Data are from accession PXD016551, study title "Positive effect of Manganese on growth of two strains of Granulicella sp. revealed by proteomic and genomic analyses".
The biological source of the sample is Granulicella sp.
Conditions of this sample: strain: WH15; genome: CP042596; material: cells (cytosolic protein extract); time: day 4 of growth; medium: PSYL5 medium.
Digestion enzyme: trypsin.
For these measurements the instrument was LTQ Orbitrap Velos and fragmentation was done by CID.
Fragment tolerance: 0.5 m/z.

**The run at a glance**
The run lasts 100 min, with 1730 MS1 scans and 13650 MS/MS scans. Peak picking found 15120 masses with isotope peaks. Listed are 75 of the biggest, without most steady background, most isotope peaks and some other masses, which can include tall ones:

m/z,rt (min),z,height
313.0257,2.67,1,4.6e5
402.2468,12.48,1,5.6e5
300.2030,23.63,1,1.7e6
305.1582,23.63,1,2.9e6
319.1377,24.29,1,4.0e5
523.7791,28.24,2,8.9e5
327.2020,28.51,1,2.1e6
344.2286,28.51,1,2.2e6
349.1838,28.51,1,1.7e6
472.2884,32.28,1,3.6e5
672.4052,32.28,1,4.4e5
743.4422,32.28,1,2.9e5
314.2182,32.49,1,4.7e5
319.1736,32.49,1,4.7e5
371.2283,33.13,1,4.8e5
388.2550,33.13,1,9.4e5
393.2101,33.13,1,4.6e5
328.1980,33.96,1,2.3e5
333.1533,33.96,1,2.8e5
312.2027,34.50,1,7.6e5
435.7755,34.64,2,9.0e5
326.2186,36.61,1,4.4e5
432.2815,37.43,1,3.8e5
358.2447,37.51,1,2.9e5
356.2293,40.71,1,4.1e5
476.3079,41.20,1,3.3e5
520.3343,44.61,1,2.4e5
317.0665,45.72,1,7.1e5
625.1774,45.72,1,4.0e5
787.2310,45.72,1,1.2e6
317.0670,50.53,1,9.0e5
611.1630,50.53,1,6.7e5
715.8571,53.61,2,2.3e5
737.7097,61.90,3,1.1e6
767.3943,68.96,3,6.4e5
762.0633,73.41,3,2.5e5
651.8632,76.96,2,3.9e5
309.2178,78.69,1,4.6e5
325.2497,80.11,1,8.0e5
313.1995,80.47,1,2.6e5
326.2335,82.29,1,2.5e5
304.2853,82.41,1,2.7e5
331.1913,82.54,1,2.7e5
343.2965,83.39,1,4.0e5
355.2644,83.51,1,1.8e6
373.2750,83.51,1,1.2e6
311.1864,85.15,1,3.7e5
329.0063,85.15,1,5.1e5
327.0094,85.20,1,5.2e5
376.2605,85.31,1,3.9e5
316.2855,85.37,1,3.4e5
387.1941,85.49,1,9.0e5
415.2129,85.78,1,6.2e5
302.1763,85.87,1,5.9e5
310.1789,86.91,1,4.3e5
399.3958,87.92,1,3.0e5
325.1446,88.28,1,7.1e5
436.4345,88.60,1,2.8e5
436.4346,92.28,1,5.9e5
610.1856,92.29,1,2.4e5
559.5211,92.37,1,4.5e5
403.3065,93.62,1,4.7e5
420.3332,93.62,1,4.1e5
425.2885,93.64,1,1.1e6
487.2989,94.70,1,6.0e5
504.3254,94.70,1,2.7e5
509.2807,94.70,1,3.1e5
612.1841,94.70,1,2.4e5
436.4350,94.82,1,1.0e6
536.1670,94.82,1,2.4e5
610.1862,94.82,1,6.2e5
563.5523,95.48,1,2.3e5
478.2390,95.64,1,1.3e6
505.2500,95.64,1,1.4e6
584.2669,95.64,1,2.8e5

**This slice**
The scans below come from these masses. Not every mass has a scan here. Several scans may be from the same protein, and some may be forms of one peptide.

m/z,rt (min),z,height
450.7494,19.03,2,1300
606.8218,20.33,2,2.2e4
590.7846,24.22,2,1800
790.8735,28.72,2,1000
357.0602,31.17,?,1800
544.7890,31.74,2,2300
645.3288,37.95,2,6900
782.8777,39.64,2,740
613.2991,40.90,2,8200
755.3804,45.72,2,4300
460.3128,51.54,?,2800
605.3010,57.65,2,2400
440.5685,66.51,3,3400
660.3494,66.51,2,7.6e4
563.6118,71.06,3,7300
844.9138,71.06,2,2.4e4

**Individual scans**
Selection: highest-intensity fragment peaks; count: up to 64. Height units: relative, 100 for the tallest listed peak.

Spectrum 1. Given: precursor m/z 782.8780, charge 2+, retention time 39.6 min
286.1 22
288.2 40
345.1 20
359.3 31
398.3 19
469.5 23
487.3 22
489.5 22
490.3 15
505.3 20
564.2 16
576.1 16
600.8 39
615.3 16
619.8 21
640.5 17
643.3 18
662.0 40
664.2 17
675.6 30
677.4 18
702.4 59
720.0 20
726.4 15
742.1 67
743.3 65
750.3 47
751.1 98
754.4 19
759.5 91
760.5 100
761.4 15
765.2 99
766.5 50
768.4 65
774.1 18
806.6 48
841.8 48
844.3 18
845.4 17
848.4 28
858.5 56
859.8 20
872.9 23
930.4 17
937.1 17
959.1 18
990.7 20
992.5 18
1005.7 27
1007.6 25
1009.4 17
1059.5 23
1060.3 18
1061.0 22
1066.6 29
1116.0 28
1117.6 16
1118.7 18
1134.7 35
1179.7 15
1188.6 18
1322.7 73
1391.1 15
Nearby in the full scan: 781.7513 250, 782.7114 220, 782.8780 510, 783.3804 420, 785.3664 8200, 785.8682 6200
Proposed peptide: IEGMEM(+15.99)VGNTQAIR
Confidence: probable
Lower-ranked matches: IEGM(+15.99)EMVGNTQAIR [outside chance]
Positional isomers that this scan does not fully resolve.
Peak identities, assuming the first:
286.1 22 ?
288.2 40 y2
345.1 20 ?
359.3 31 y3
398.3 19 ?
469.5 23 y4-H2O
487.3 22 y4
489.5 22 ?
490.3 15 ?
505.3 20 ?
564.2 16 ?
576.1 16 ?
600.8 39 ?
615.3 16 ?
619.8 21 ?
640.5 17 ?
643.3 18 ?
662.0 40 y12²⁺
664.2 17 ?
675.6 30 ?
677.4 18 ?
702.4 59 y6
720.0 20 ?
726.4 15 y13²⁺
742.1 67 ?
743.3 65 ?
750.3 47 ?
751.1 98 ?
754.4 19 ?
759.5 91 y7
760.5 100 ?
761.4 15 ?
765.2 99 ?
766.5 50 ?
768.4 65 ?
774.1 18 prec-H2O²⁺
806.6 48 b7
841.8 48 ?
844.3 18 ?
845.4 17 ?
848.4 28 ?
858.5 56 y8
859.8 20 ?
872.9 23 ?
930.4 17 ?
937.1 17 ?
959.1 18 ?
990.7 20 ?
992.5 18 ?
1005.7 27 y9
1007.6 25 ?
1009.4 17 ?
1059.5 23 ?
1060.3 18 ?
1061.0 22 ?
1066.6 29 ?
1116.0 28 ?
1117.6 16 y10-NH3
1118.7 18 ?
1134.7 35 y10
1179.7 15 ?
1188.6 18 b11-H2O
1322.7 73 y12
1391.1 15 ?

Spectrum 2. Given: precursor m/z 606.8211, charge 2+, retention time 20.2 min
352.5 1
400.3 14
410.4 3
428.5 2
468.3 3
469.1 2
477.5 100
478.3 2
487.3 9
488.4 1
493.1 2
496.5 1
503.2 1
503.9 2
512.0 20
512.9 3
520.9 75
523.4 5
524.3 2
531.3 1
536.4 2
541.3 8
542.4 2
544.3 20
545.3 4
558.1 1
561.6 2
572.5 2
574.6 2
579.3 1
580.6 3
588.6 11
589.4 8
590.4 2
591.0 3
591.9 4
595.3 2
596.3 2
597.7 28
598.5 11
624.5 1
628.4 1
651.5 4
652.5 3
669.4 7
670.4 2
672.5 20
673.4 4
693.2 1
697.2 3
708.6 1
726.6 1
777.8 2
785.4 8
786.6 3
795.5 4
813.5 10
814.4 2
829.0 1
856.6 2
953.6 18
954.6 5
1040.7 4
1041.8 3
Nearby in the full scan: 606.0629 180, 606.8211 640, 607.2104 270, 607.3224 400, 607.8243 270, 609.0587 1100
Proposed peptide: TASPALQGSPQR
Confidence: secure
Peak identities:
352.5 1 ?
400.3 14 y3
410.4 3 ?
428.5 2 ?
468.3 3 ?
469.1 2 ?
477.5 100 y9²⁺
478.3 2 ?
487.3 9 y4
488.4 1 y4 13C
493.1 2 ?
496.5 1 ?
503.2 1 ?
503.9 2 ?
512.0 20 y10-H2O²⁺
512.9 3 ?
520.9 75 y10²⁺
523.4 5 b6-H2O
524.3 2 b6-H2O 13C
531.3 1 ?
536.4 2 ?
541.3 8 b6
542.4 2 b6 13C
544.3 20 y5
545.3 4 y5 13C
558.1 1 ?
561.6 2 ?
572.5 2 ?
574.6 2 ?
579.3 1 ?
580.6 3 ?
588.6 11 ?
589.4 8 ?
590.4 2 ?
591.0 3 ?
591.9 4 ?
595.3 2 ?
596.3 2 ?
597.7 28 prec-H2O²⁺
598.5 11 ?
624.5 1 ?
628.4 1 ?
651.5 4 b7-H2O
652.5 3 ?
669.4 7 b7
670.4 2 b7 13C
672.5 20 y6
673.4 4 y6 13C
693.2 1 ?
697.2 3 ?
708.6 1 ?
726.6 1 ?
777.8 2 ?
785.4 8 ?
786.6 3 ?
795.5 4 b9-H2O
813.5 10 b9
814.4 2 b9 13C
829.0 1 ?
856.6 2 ?
953.6 18 y9
954.6 5 y9 13C
1040.7 4 y10
1041.8 3 y10 13C

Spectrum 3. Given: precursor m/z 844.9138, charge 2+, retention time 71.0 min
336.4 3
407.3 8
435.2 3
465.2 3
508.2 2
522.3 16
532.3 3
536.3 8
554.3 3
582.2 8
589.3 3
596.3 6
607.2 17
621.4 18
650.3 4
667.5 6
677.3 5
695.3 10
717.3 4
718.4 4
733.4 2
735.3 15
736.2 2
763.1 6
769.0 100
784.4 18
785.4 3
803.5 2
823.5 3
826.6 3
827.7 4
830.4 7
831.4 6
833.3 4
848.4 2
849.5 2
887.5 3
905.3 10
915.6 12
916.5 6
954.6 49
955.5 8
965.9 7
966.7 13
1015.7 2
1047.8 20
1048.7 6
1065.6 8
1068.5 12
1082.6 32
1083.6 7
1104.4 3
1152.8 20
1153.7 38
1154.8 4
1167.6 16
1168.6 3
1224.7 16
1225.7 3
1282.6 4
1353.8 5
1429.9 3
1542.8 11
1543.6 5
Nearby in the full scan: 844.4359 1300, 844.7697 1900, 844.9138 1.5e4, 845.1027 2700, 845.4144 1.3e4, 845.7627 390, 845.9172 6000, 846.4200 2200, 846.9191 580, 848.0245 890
Proposed peptide: DGYEAAQIGYVDFIK
Confidence: secure
Peak identities:
336.4 3 ?
407.3 8 y3
435.2 3 ?
465.2 3 b4
508.2 2 a5
522.3 16 y4
532.3 3 ?
536.3 8 b5
554.3 3 ?
582.2 8 ?
589.3 3 b6-H2O
596.3 6 ?
607.2 17 b6
621.4 18 y5
650.3 4 ?
667.5 6 ?
677.3 5 y12²⁺
695.3 10 ?
717.3 4 b7-H2O
718.4 4 b7-NH3
733.4 2 ?
735.3 15 b7
736.2 2 b7 13C
763.1 6 ?
769.0 100 ?
784.4 18 y6
785.4 3 y6 13C
803.5 2 ?
823.5 3 y7-H2O
826.6 3 ?
827.7 4 ?
830.4 7 b8-H2O
831.4 6 ?
833.3 4 ?
848.4 2 b8
849.5 2 ?
887.5 3 b9-H2O
905.3 10 b9
915.6 12 ?
916.5 6 ?
954.6 49 y8
955.5 8 y8 13C
965.9 7 ?
966.7 13 ?
1015.7 2 ?
1047.8 20 ?
1048.7 6 ?
1065.6 8 y9-NH3
1068.5 12 b10
1082.6 32 y9
1083.6 7 y9 13C
1104.4 3 ?
1152.8 20 ?
1153.7 38 y10
1154.8 4 y10 13C
1167.6 16 b11
1168.6 3 b11 13C
1224.7 16 y11
1225.7 3 y11 13C
1282.6 4 b12
1353.8 5 y12
1429.9 3 ?
1542.8 11 b14
1543.6 5 b14 13C

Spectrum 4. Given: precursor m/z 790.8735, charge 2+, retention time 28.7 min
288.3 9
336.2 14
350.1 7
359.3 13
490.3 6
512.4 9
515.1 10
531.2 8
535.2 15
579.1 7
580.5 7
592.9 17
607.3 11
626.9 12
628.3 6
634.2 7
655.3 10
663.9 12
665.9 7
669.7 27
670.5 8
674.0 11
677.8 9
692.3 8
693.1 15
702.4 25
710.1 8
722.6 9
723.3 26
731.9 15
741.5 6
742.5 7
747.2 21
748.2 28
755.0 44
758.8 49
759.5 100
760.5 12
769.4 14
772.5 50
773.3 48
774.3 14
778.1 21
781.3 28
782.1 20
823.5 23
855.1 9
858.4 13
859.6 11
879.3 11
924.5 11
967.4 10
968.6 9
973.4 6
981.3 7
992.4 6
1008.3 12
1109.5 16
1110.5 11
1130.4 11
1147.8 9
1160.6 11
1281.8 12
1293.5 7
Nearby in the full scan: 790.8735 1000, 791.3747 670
Relative to scan 1, this peptide measures about 15.99 Da heavier. The peaks in common include scan 1's y2, y3, y6, y7 and y8.
Proposed peptide: IEGM(+15.99)EM(+15.99)VGNTQAIR
Confidence: secure
Peak identities:
288.3 9 y2
336.2 14 ?
350.1 7 ?
359.3 13 y3
490.3 6 ?
512.4 9 ?
515.1 10 ?
531.2 8 ?
535.2 15 ?
579.1 7 ?
580.5 7 ?
592.9 17 ?
607.3 11 ?
626.9 12 ?
628.3 6 ?
634.2 7 ?
655.3 10 ?
663.9 12 ?
665.9 7 ?
669.7 27 ?
670.5 8 ?
674.0 11 ?
677.8 9 ?
692.3 8 ?
693.1 15 ?
702.4 25 y6
710.1 8 ?
722.6 9 ?
723.3 26 b6
731.9 15 ?
741.5 6 y7-H2O
742.5 7 y7-NH3
747.2 21 ?
748.2 28 ?
755.0 44 ?
758.8 49 ?
759.5 100 y7
760.5 12 y7 13C
769.4 14 ?
772.5 50 ?
773.3 48 ?
774.3 14 ?
778.1 21 ?
781.3 28 ?
782.1 20 ?
823.5 23 ?
855.1 9 ?
858.4 13 y8
859.6 11 ?
879.3 11 b8
924.5 11 ?
967.4 10 ?
968.6 9 ?
973.4 6 ?
981.3 7 ?
992.4 6 ?
1008.3 12 ?
1109.5 16 ?
1110.5 11 ?
1130.4 11 ?
1147.8 9 ?
1160.6 11 ?
1281.8 12 y11
1293.5 7 b12

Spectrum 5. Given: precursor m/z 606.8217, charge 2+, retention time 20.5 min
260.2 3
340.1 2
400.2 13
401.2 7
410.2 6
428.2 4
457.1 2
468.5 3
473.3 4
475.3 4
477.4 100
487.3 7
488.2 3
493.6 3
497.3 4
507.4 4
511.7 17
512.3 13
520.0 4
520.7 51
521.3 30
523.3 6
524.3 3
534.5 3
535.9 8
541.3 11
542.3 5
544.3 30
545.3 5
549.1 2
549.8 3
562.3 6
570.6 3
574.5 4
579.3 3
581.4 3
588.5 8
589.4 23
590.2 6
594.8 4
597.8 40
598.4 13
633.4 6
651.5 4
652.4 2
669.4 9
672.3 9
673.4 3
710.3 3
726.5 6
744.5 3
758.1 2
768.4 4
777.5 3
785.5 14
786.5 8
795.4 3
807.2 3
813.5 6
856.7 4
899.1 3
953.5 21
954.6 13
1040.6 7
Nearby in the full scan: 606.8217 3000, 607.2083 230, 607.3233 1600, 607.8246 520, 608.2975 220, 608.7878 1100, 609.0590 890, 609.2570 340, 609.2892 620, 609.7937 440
Same precursor as scan 2 and at about the same time. The peaks in common include that scan's y3, y4, y5, y6, y9, y9²⁺, y10 and y10²⁺.
Proposed peptide: TASPALQGSPQR
Confidence: secure
Peak identities:
260.2 3 b3
340.1 2 ?
400.2 13 y3
401.2 7 ?
410.2 6 b5-H2O
428.2 4 b5
457.1 2 ?
468.5 3 ?
473.3 4 ?
475.3 4 ?
477.4 100 y9²⁺
487.3 7 y4
488.2 3 ?
493.6 3 ?
497.3 4 ?
507.4 4 ?
511.7 17 y10-H2O²⁺
512.3 13 ?
520.0 4 ?
520.7 51 y10²⁺
521.3 30 ?
523.3 6 b6-H2O
524.3 3 ?
534.5 3 ?
535.9 8 ?
541.3 11 b6
542.3 5 b6 13C
544.3 30 y5
545.3 5 y5 13C
549.1 2 ?
549.8 3 ?
562.3 6 ?
570.6 3 ?
574.5 4 ?
579.3 3 ?
581.4 3 ?
588.5 8 ?
589.4 23 ?
590.2 6 ?
594.8 4 ?
597.8 40 prec-H2O²⁺
598.4 13 ?
633.4 6 ?
651.5 4 b7-H2O
652.4 2 ?
669.4 9 b7
672.3 9 y6
673.4 3 y6 13C
710.3 3 ?
726.5 6 b8
744.5 3 ?
758.1 2 ?
768.4 4 y7-NH3
777.5 3 ?
785.5 14 y7
786.5 8 y7 13C
795.4 3 b9-H2O
807.2 3 ?
813.5 6 b9
856.7 4 ?
899.1 3 ?
953.5 21 y9
954.6 13 y9 13C
1040.6 7 y10

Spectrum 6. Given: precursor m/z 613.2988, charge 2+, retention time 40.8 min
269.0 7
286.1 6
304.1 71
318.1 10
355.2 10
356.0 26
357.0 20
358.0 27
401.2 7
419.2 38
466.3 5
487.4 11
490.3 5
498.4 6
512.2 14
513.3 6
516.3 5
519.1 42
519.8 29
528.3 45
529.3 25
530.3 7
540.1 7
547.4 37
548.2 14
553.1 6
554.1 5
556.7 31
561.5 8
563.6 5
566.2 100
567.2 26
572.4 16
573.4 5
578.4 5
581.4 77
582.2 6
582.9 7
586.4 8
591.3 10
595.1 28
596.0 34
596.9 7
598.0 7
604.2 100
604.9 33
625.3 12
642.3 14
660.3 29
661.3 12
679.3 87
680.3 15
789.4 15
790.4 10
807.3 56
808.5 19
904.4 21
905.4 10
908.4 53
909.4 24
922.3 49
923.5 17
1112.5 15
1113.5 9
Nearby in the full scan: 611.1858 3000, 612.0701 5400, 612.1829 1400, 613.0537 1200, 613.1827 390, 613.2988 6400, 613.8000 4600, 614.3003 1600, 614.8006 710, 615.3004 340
Proposed peptide: IGM(+15.99)TQIFDER
Confidence: secure
Peak identities:
269.0 7 ?
286.1 6 y2-H2O
304.1 71 y2
318.1 10 b3
355.2 10 ?
356.0 26 ?
357.0 20 ?
358.0 27 ?
401.2 7 ?
419.2 38 y3 or b4
466.3 5 ?
487.4 11 ?
490.3 5 ?
498.4 6 ?
512.2 14 ?
513.3 6 ?
516.3 5 ?
519.1 42 ?
519.8 29 ?
528.3 45 y8²⁺
529.3 25 ?
530.3 7 ?
540.1 7 ?
547.4 37 ?
548.2 14 ?
553.1 6 ?
554.1 5 ?
556.7 31 y9²⁺
561.5 8 ?
563.6 5 ?
566.2 100 y4
567.2 26 y4 13C
572.4 16 ?
573.4 5 ?
578.4 5 ?
581.4 77 ?
582.2 6 ?
582.9 7 ?
586.4 8 ?
591.3 10 ?
595.1 28 ?
596.0 34 ?
596.9 7 ?
598.0 7 ?
604.2 100 prec-H2O²⁺
604.9 33 ?
625.3 12 ?
642.3 14 b6-H2O
660.3 29 b6
661.3 12 ?
679.3 87 y5
680.3 15 y5 13C
789.4 15 b7-H2O
790.4 10 ?
807.3 56 y6
808.5 19 y6 13C
904.4 21 b8-H2O
905.4 10 b8-H2O 13C
908.4 53 y7
909.4 24 y7 13C
922.3 49 b8
923.5 17 b8 13C
1112.5 15 y9
1113.5 9 y9 13C

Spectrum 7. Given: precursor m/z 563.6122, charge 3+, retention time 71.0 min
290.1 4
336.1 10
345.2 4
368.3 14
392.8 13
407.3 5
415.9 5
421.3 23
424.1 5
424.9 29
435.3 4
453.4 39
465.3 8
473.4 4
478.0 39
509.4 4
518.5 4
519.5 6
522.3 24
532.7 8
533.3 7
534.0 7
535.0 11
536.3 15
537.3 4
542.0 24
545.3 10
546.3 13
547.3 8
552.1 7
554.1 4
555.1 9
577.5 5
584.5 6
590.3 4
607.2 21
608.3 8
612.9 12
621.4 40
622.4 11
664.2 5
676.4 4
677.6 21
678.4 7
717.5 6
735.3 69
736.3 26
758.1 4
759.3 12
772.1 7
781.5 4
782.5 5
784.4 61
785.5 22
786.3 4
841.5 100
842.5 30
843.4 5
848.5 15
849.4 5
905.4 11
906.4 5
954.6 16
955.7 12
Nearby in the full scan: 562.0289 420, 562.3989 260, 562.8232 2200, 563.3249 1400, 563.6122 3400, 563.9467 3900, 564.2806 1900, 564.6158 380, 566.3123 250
Same neutral mass as scan 3, in a different charge state and at about the same time. The peaks in common include that scan's b8, b9, y3, y4, y5, y6, y8 and y12²⁺.
Proposed peptide: DGYEAAQIGYVDFIK
Confidence: secure
Peak identities:
290.1 4 ?
336.1 10 b3
345.2 4 ?
368.3 14 b7²⁺
392.8 13 y6²⁺
407.3 5 y3
415.9 5 ?
421.3 23 y7²⁺
424.1 5 ?
424.9 29 b8²⁺
435.3 4 ?
453.4 39 b9²⁺
465.3 8 b4
473.4 4 ?
478.0 39 y8²⁺
509.4 4 ?
518.5 4 ?
519.5 6 ?
522.3 24 y4
532.7 8 ?
533.3 7 ?
534.0 7 ?
535.0 11 b10²⁺
536.3 15 b5
537.3 4 b5 13C
542.0 24 y9²⁺
545.3 10 ?
546.3 13 ?
547.3 8 ?
552.1 7 ?
554.1 4 ?
555.1 9 ?
577.5 5 y10²⁺
584.5 6 ?
590.3 4 ?
607.2 21 b6
608.3 8 b6 13C
612.9 12 y11²⁺
621.4 40 y5
622.4 11 y5 13C
664.2 5 ?
676.4 4 ?
677.6 21 y12²⁺
678.4 7 ?
717.5 6 ?
735.3 69 b7
736.3 26 b7 13C
758.1 4 ?
759.3 12 y13²⁺
772.1 7 ?
781.5 4 ?
782.5 5 ?
784.4 61 y6
785.5 22 y6 13C
786.3 4 ?
841.5 100 y7
842.5 30 y7 13C
843.4 5 ?
848.5 15 b8
849.4 5 b8 13C
905.4 11 b9
906.4 5 b9 13C
954.6 16 y8
955.7 12 y8 13C

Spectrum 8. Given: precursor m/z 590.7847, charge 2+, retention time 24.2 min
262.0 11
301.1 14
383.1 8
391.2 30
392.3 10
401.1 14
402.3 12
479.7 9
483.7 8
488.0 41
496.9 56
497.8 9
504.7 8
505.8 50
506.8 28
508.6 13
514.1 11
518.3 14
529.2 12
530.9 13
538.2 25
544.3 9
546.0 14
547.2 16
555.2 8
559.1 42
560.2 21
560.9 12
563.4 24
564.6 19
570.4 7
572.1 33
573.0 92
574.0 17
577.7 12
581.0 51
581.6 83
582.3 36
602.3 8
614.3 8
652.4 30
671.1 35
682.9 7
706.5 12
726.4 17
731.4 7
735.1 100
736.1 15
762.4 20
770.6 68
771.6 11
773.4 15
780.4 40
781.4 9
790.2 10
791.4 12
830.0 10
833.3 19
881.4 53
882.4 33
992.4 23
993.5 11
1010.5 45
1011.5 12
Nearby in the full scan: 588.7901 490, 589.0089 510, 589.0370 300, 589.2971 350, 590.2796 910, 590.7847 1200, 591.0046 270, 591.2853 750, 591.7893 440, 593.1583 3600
Proposed peptide: AVETQNFESR
Confidence: secure
Peak identities:
262.0 11 ?
301.1 14 ?
383.1 8 b4-H2O
391.2 30 y3
392.3 10 y3 13C
401.1 14 ?
402.3 12 ?
479.7 9 ?
483.7 8 ?
488.0 41 ?
496.9 56 ?
497.8 9 ?
504.7 8 ?
505.8 50 y8²⁺
506.8 28 ?
508.6 13 ?
514.1 11 ?
518.3 14 ?
529.2 12 b5
530.9 13 ?
538.2 25 y4
544.3 9 ?
546.0 14 ?
547.2 16 ?
555.2 8 ?
559.1 42 ?
560.2 21 ?
560.9 12 ?
563.4 24 ?
564.6 19 ?
570.4 7 ?
572.1 33 ?
573.0 92 ?
574.0 17 ?
577.7 12 ?
581.0 51 ?
581.6 83 prec-H2O²⁺
582.3 36 ?
602.3 8 ?
614.3 8 ?
652.4 30 y5
671.1 35 ?
682.9 7 ?
706.5 12 ?
726.4 17 ?
731.4 7 ?
735.1 100 ?
736.1 15 ?
762.4 20 y6-H2O or a7
770.6 68 ?
771.6 11 ?
773.4 15 b7-NH3
780.4 40 y6
781.4 9 y6 13C
790.2 10 ?
791.4 12 ?
830.0 10 ?
833.3 19 ?
881.4 53 y7
882.4 33 y7 13C
992.4 23 y8-H2O
993.5 11 ?
1010.5 45 y8
1011.5 12 y8 13C

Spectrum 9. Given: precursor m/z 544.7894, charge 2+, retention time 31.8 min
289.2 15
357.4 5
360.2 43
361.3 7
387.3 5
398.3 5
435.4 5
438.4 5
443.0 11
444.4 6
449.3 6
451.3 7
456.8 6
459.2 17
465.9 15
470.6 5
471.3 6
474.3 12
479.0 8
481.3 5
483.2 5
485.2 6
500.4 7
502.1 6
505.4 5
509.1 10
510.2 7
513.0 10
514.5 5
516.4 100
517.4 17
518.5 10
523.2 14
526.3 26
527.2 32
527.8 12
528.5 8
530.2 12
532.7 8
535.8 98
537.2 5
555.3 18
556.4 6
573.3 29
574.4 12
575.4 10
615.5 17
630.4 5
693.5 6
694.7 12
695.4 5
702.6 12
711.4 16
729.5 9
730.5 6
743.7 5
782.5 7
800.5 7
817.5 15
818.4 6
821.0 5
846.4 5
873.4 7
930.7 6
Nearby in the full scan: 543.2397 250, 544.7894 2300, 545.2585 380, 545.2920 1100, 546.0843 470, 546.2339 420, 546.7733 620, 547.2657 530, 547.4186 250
Proposed peptide: GTLDSVGVANR
Confidence: secure
Peak identities:
289.2 15 y2
357.4 5 ?
360.2 43 y3
361.3 7 y3 13C
387.3 5 b4
398.3 5 ?
435.4 5 ?
438.4 5 ?
443.0 11 ?
444.4 6 ?
449.3 6 ?
451.3 7 ?
456.8 6 ?
459.2 17 y4
465.9 15 y9²⁺
470.6 5 ?
471.3 6 ?
474.3 12 b5
479.0 8 ?
481.3 5 ?
483.2 5 ?
485.2 6 ?
500.4 7 ?
502.1 6 ?
505.4 5 ?
509.1 10 ?
510.2 7 ?
513.0 10 ?
514.5 5 ?
516.4 100 y5
517.4 17 y5 13C
518.5 10 ?
523.2 14 ?
526.3 26 ?
527.2 32 ?
527.8 12 ?
528.5 8 ?
530.2 12 ?
532.7 8 ?
535.8 98 prec-H2O²⁺
537.2 5 ?
555.3 18 b6-H2O
556.4 6 b6-H2O 13C
573.3 29 b6
574.4 12 b6 13C
575.4 10 ?
615.5 17 y6
630.4 5 b7
693.5 6 ?
694.7 12 ?
695.4 5 ?
702.6 12 y7
711.4 16 b8-H2O
729.5 9 b8
730.5 6 ?
743.7 5 ?
782.5 7 b9-H2O
800.5 7 ?
817.5 15 y8
818.4 6 y8 13C
821.0 5 ?
846.4 5 ?
873.4 7 ?
930.7 6 y9

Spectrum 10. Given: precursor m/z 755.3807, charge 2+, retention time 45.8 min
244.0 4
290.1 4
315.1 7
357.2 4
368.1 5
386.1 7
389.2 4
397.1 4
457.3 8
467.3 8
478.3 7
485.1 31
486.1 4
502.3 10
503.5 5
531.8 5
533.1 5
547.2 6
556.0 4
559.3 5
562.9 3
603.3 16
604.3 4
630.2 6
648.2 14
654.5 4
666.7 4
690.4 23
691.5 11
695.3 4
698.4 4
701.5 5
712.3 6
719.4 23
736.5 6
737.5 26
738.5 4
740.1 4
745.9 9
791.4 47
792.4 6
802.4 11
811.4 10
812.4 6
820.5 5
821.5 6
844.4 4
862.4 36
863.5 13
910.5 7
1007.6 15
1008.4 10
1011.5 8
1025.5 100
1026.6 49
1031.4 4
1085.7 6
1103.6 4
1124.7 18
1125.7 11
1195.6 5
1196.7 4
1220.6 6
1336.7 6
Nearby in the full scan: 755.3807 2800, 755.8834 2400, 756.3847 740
Proposed peptide: AGADAVYATSTIVDR
Confidence: secure
Peak identities:
244.0 4 ?
290.1 4 y2
315.1 7 b4
357.2 4 ?
368.1 5 b5-H2O
386.1 7 b5
389.2 4 y3
397.1 4 ?
457.3 8 a6
467.3 8 b6-H2O
478.3 7 ?
485.1 31 b6
486.1 4 b6 13C
502.3 10 y4
503.5 5 ?
531.8 5 ?
533.1 5 ?
547.2 6 ?
556.0 4 ?
559.3 5 ?
562.9 3 y10²⁺
603.3 16 y5
604.3 4 y5 13C
630.2 6 b7-H2O
648.2 14 b7
654.5 4 ?
666.7 4 ?
690.4 23 y6
691.5 11 ?
695.3 4 ?
698.4 4 ?
701.5 5 ?
712.3 6 ?
719.4 23 b8
736.5 6 ?
737.5 26 ?
738.5 4 ?
740.1 4 ?
745.9 9 ?
791.4 47 y7
792.4 6 ?
802.4 11 b9-H2O
811.4 10 ?
812.4 6 ?
820.5 5 b9
821.5 6 ?
844.4 4 y8-H2O
862.4 36 y8
863.5 13 y8 13C
910.5 7 ?
1007.6 15 y9-H2O
1008.4 10 ?
1011.5 8 ?
1025.5 100 y9
1026.6 49 y9 13C
1031.4 4 ?
1085.7 6 ?
1103.6 4 b12-H2O
1124.7 18 y10
1125.7 11 y10 13C
1195.6 5 y11
1196.7 4 y11 13C
1220.6 6 b13
1336.7 6 ?

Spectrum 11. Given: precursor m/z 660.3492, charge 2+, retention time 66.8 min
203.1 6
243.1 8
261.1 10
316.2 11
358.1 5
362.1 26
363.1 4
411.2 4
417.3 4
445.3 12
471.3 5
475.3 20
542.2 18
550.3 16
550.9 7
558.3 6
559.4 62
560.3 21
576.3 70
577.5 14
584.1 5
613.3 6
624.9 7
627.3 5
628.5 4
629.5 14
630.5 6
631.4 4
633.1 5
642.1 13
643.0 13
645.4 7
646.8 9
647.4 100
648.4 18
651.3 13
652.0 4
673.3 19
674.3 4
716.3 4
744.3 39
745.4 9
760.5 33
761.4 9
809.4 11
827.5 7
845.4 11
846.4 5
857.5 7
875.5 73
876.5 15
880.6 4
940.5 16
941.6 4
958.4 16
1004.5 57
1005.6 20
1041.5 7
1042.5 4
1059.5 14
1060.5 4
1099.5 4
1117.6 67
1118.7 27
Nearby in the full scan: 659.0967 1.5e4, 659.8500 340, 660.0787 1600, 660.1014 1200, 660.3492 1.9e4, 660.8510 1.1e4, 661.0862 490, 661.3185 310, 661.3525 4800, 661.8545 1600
Proposed peptide: (+42.01)-MSTTIPSGKDIK
Confidence: secure
Peak identities:
203.1 6 ?
243.1 8 ?
261.1 10 b2
316.2 11 ?
358.1 5 y3-NH3
362.1 26 b3
363.1 4 b3 13C
411.2 4 ?
417.3 4 ?
445.3 12 b4-H2O
471.3 5 ?
475.3 20 ?
542.2 18 y5-H2O
550.3 16 ?
550.9 7 ?
558.3 6 b5-H2O
559.4 62 ?
560.3 21 ?
576.3 70 b5
577.5 14 b5 13C
584.1 5 ?
613.3 6 ?
624.9 7 ?
627.3 5 ?
628.5 4 ?
629.5 14 ?
630.5 6 ?
631.4 4 ?
633.1 5 ?
642.1 13 ?
643.0 13 ?
645.4 7 ?
646.8 9 ?
647.4 100 y6
648.4 18 y6 13C
651.3 13 prec-H2O²⁺
652.0 4 ?
673.3 19 b6
674.3 4 b6 13C
716.3 4 ?
744.3 39 y7
745.4 9 y7 13C
760.5 33 b7
761.4 9 b7 13C
809.4 11 ?
827.5 7 ?
845.4 11 ?
846.4 5 ?
857.5 7 y8
875.5 73 ?
876.5 15 ?
880.6 4 ?
940.5 16 y9-H2O
941.6 4 ?
958.4 16 y9
1004.5 57 ?
1005.6 20 ?
1041.5 7 y10-H2O
1042.5 4 ?
1059.5 14 y10
1060.5 4 ?
1099.5 4 ?
1117.6 67 ?
1118.7 27 ?

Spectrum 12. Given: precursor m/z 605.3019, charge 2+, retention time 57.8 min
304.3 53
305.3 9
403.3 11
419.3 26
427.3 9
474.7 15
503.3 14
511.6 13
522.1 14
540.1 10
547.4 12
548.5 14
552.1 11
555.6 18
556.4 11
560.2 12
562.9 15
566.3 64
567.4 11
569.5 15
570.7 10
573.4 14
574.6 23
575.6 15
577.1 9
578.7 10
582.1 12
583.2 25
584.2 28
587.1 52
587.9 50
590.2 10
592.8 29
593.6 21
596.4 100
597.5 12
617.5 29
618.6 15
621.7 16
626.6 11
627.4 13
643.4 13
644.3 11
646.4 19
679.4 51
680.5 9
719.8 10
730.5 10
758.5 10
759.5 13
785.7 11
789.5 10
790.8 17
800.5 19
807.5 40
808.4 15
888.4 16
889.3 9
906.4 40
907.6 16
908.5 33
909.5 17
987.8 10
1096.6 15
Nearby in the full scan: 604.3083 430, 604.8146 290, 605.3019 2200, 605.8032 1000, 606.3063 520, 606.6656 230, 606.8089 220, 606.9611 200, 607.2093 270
Compared with scan 6, this peptide measures about 15.99 Da lighter. The peaks in common include scan 6's y2, y4, y5, y6 and y7. Shifted by that mass: that scan's b8 to 906.4, y9 to 1096.6.
Proposed peptide: IGMTQIFDER
Confidence: secure
Peak identities:
304.3 53 y2
305.3 9 ?
403.3 11 b4
419.3 26 y3
427.3 9 ?
474.7 15 ?
503.3 14 ?
511.6 13 ?
522.1 14 ?
540.1 10 ?
547.4 12 ?
548.5 14 ?
552.1 11 ?
555.6 18 ?
556.4 11 ?
560.2 12 ?
562.9 15 ?
566.3 64 y4
567.4 11 y4 13C
569.5 15 ?
570.7 10 ?
573.4 14 ?
574.6 23 ?
575.6 15 ?
577.1 9 ?
578.7 10 ?
582.1 12 ?
583.2 25 ?
584.2 28 ?
587.1 52 ?
587.9 50 ?
590.2 10 ?
592.8 29 ?
593.6 21 ?
596.4 100 prec-H2O²⁺
597.5 12 ?
617.5 29 ?
618.6 15 ?
621.7 16 ?
626.6 11 ?
627.4 13 b6-NH3
643.4 13 ?
644.3 11 ?
646.4 19 ?
679.4 51 y5
680.5 9 y5 13C
719.8 10 ?
730.5 10 ?
758.5 10 ?
759.5 13 ?
785.7 11 ?
789.5 10 y6-H2O
790.8 17 ?
800.5 19 ?
807.5 40 y6
808.4 15 y6 13C
888.4 16 b8-H2O
889.3 9 b8-H2O 13C
906.4 40 b8
907.6 16 b8 13C
908.5 33 y7
909.5 17 y7 13C
987.8 10 ?
1096.6 15 y9

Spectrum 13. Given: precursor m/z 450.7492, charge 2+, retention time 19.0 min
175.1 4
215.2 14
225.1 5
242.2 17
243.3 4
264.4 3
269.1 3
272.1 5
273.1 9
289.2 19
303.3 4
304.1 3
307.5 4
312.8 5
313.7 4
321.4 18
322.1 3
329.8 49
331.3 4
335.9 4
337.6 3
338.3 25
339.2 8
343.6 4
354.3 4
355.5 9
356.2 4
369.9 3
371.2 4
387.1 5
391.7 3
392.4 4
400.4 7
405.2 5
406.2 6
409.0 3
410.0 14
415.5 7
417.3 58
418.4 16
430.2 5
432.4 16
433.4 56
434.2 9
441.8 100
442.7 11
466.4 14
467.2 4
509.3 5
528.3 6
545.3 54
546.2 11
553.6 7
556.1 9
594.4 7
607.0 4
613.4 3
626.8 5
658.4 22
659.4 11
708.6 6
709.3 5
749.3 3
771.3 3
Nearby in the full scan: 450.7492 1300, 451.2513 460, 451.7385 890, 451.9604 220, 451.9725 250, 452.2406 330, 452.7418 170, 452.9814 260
Proposed peptide: EILQQNR
Confidence: probable
Peak identities:
175.1 4 y1
215.2 14 a2
225.1 5 b2-H2O
242.2 17 ?
243.3 4 ?
264.4 3 ?
269.1 3 ?
272.1 5 y2-NH3
273.1 9 y4²⁺
289.2 19 y2
303.3 4 ?
304.1 3 ?
307.5 4 ?
312.8 5 ?
313.7 4 ?
321.4 18 ?
322.1 3 ?
329.8 49 y5²⁺
331.3 4 ?
335.9 4 ?
337.6 3 ?
338.3 25 b3-H2O
339.2 8 ?
343.6 4 ?
354.3 4 ?
355.5 9 ?
356.2 4 b3
369.9 3 ?
371.2 4 ?
387.1 5 ?
391.7 3 ?
392.4 4 ?
400.4 7 ?
405.2 5 ?
406.2 6 ?
409.0 3 ?
410.0 14 ?
415.5 7 ?
417.3 58 y3
418.4 16 y3 13C
430.2 5 ?
432.4 16 ?
433.4 56 ?
434.2 9 ?
441.8 100 prec-H2O²⁺
442.7 11 ?
466.4 14 b4-H2O
467.2 4 ?
509.3 5 ?
528.3 6 y4-NH3
545.3 54 y4
546.2 11 y4 13C
553.6 7 ?
556.1 9 ?
594.4 7 b5-H2O
607.0 4 ?
613.4 3 ?
626.8 5 ?
658.4 22 y5
659.4 11 y5 13C
708.6 6 ?
709.3 5 b6-NH3
749.3 3 ?
771.3 3 ?

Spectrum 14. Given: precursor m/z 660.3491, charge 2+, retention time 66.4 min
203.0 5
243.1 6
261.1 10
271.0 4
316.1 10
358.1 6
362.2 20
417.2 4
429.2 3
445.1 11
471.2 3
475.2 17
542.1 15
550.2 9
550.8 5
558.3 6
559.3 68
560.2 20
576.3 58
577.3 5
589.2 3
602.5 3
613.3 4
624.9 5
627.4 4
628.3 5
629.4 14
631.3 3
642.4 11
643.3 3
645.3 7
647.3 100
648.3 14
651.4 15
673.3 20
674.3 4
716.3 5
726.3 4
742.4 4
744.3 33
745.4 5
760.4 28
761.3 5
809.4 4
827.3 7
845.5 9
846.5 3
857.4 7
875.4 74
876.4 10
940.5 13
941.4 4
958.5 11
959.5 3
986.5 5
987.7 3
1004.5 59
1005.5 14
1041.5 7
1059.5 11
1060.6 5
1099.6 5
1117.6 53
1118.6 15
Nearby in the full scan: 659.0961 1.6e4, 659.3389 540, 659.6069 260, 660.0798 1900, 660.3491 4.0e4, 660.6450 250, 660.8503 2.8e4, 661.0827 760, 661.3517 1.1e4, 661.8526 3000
The same precursor as scan 11 and at about the same time. Shared peaks include scan 11's b5, b6, b7, y6, y7, y8, y9 and y10.
Proposed peptide: (+42.01)-MSTTIPSGKDIK
Confidence: secure
Peak identities:
203.0 5 ?
243.1 6 ?
261.1 10 b2
271.0 4 ?
316.1 10 ?
358.1 6 y3-NH3
362.2 20 b3
417.2 4 ?
429.2 3 y8²⁺
445.1 11 b4-H2O
471.2 3 ?
475.2 17 ?
542.1 15 ?
550.2 9 ?
550.8 5 ?
558.3 6 b5-H2O
559.3 68 ?
560.2 20 ?
576.3 58 b5
577.3 5 b5 13C
589.2 3 ?
602.5 3 ?
613.3 4 ?
624.9 5 ?
627.4 4 ?
628.3 5 ?
629.4 14 y6-H2O
631.3 3 ?
642.4 11 ?
643.3 3 ?
645.3 7 a6
647.3 100 y6
648.3 14 y6 13C
651.4 15 prec-H2O²⁺
673.3 20 b6
674.3 4 b6 13C
716.3 5 ?
726.3 4 y7-H2O
742.4 4 b7-H2O
744.3 33 y7
745.4 5 y7 13C
760.4 28 b7
761.3 5 b7 13C
809.4 4 ?
827.3 7 ?
845.5 9 ?
846.5 3 ?
857.4 7 y8
875.4 74 ?
876.4 10 ?
940.5 13 y9-H2O
941.4 4 ?
958.5 11 y9
959.5 3 y9 13C
986.5 5 ?
987.7 3 ?
1004.5 59 ?
1005.5 14 ?
1041.5 7 y10-H2O
1059.5 11 y10
1060.6 5 ?
1099.6 5 ?
1117.6 53 ?
1118.6 15 ?

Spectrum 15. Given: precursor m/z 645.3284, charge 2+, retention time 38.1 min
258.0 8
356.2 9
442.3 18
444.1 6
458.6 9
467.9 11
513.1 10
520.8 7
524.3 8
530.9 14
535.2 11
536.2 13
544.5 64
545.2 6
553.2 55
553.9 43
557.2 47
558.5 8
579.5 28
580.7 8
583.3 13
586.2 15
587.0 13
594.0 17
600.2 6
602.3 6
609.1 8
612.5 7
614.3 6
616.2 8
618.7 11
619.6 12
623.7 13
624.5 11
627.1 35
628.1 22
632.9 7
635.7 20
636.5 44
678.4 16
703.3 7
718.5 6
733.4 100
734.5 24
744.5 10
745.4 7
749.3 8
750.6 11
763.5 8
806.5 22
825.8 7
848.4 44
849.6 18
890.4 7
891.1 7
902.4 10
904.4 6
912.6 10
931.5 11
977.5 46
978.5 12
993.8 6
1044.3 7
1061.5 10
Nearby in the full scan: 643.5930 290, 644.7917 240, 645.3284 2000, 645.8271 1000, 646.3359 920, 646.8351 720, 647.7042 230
Proposed peptide: LAQEDPTFNVR
Confidence: secure
Peak identities:
258.0 8 ?
356.2 9 ?
442.3 18 b4
444.1 6 ?
458.6 9 ?
467.9 11 ?
513.1 10 ?
520.8 7 ?
524.3 8 ?
530.9 14 ?
535.2 11 y4
536.2 13 ?
544.5 64 ?
545.2 6 ?
553.2 55 y9²⁺
553.9 43 ?
557.2 47 b5
558.5 8 ?
579.5 28 ?
580.7 8 ?
583.3 13 ?
586.2 15 ?
587.0 13 ?
594.0 17 ?
600.2 6 ?
602.3 6 ?
609.1 8 ?
612.5 7 ?
614.3 6 ?
616.2 8 ?
618.7 11 ?
619.6 12 ?
623.7 13 ?
624.5 11 ?
627.1 35 ?
628.1 22 ?
632.9 7 ?
635.7 20 ?
636.5 44 prec-H2O²⁺
678.4 16 ?
703.3 7 ?
718.5 6 ?
733.4 100 y6
734.5 24 y6 13C
744.5 10 ?
745.4 7 ?
749.3 8 ?
750.6 11 ?
763.5 8 ?
806.5 22 ?
825.8 7 ?
848.4 44 y7
849.6 18 y7 13C
890.4 7 ?
891.1 7 ?
902.4 10 b8
904.4 6 ?
912.6 10 ?
931.5 11 ?
977.5 46 y8
978.5 12 y8 13C
993.8 6 ?
1044.3 7 ?
1061.5 10 ?

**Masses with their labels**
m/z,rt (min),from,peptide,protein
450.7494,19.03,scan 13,EILQQNR,htpG
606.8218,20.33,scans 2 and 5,TASPALQGSPQR,rpsL
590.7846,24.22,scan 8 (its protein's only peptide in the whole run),AVETQNFESR,secA (rests on one peptide)
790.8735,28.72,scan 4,IEGM(+15.99)EM(+15.99)VGNTQAIR,fusA
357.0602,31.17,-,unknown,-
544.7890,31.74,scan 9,GTLDSVGVANR,rpsL
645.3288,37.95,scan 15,LAQEDPTFNVR,fusA
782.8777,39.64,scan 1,IEGMEM(+15.99)VGNTQAIR (site uncertain),fusA
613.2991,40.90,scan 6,IGM(+15.99)TQIFDER,a variant or close relative of rplC
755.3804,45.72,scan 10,AGADAVYATSTIVDR,fusA
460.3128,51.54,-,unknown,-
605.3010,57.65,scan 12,IGMTQIFDER,a variant or close relative of rplC
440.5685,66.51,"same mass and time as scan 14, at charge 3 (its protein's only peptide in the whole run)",(+42.01)-MSTTIPSGKDIK,rplM (rests on one peptide)
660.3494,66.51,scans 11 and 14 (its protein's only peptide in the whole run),(+42.01)-MSTTIPSGKDIK,rplM (rests on one peptide)
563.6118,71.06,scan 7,DGYEAAQIGYVDFIK,rplC
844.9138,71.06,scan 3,DGYEAAQIGYVDFIK,rplC

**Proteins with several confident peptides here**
- Scans 1, 4, 10 and 15: 3 peptides of Elongation factor G (fusA, A0A7W7ZAA4, Granulicella aggregans). These scans cover residues 125-139, 416-426 and 616-629 of its 683 residues.
- Scans 2, 5 and 9: 2 peptides of Small ribosomal subunit protein uS12 (rpsL, A0A7W7ZA58, Granulicella aggregans). These scans cover residues 19-30 and 100-110 of its 128 residues.
- Scans 3, 6, 7 and 12: 2 peptides of Large ribosomal subunit protein uL3 (rplC, A0A7W7ZA52, Granulicella aggregans) or of its close relatives.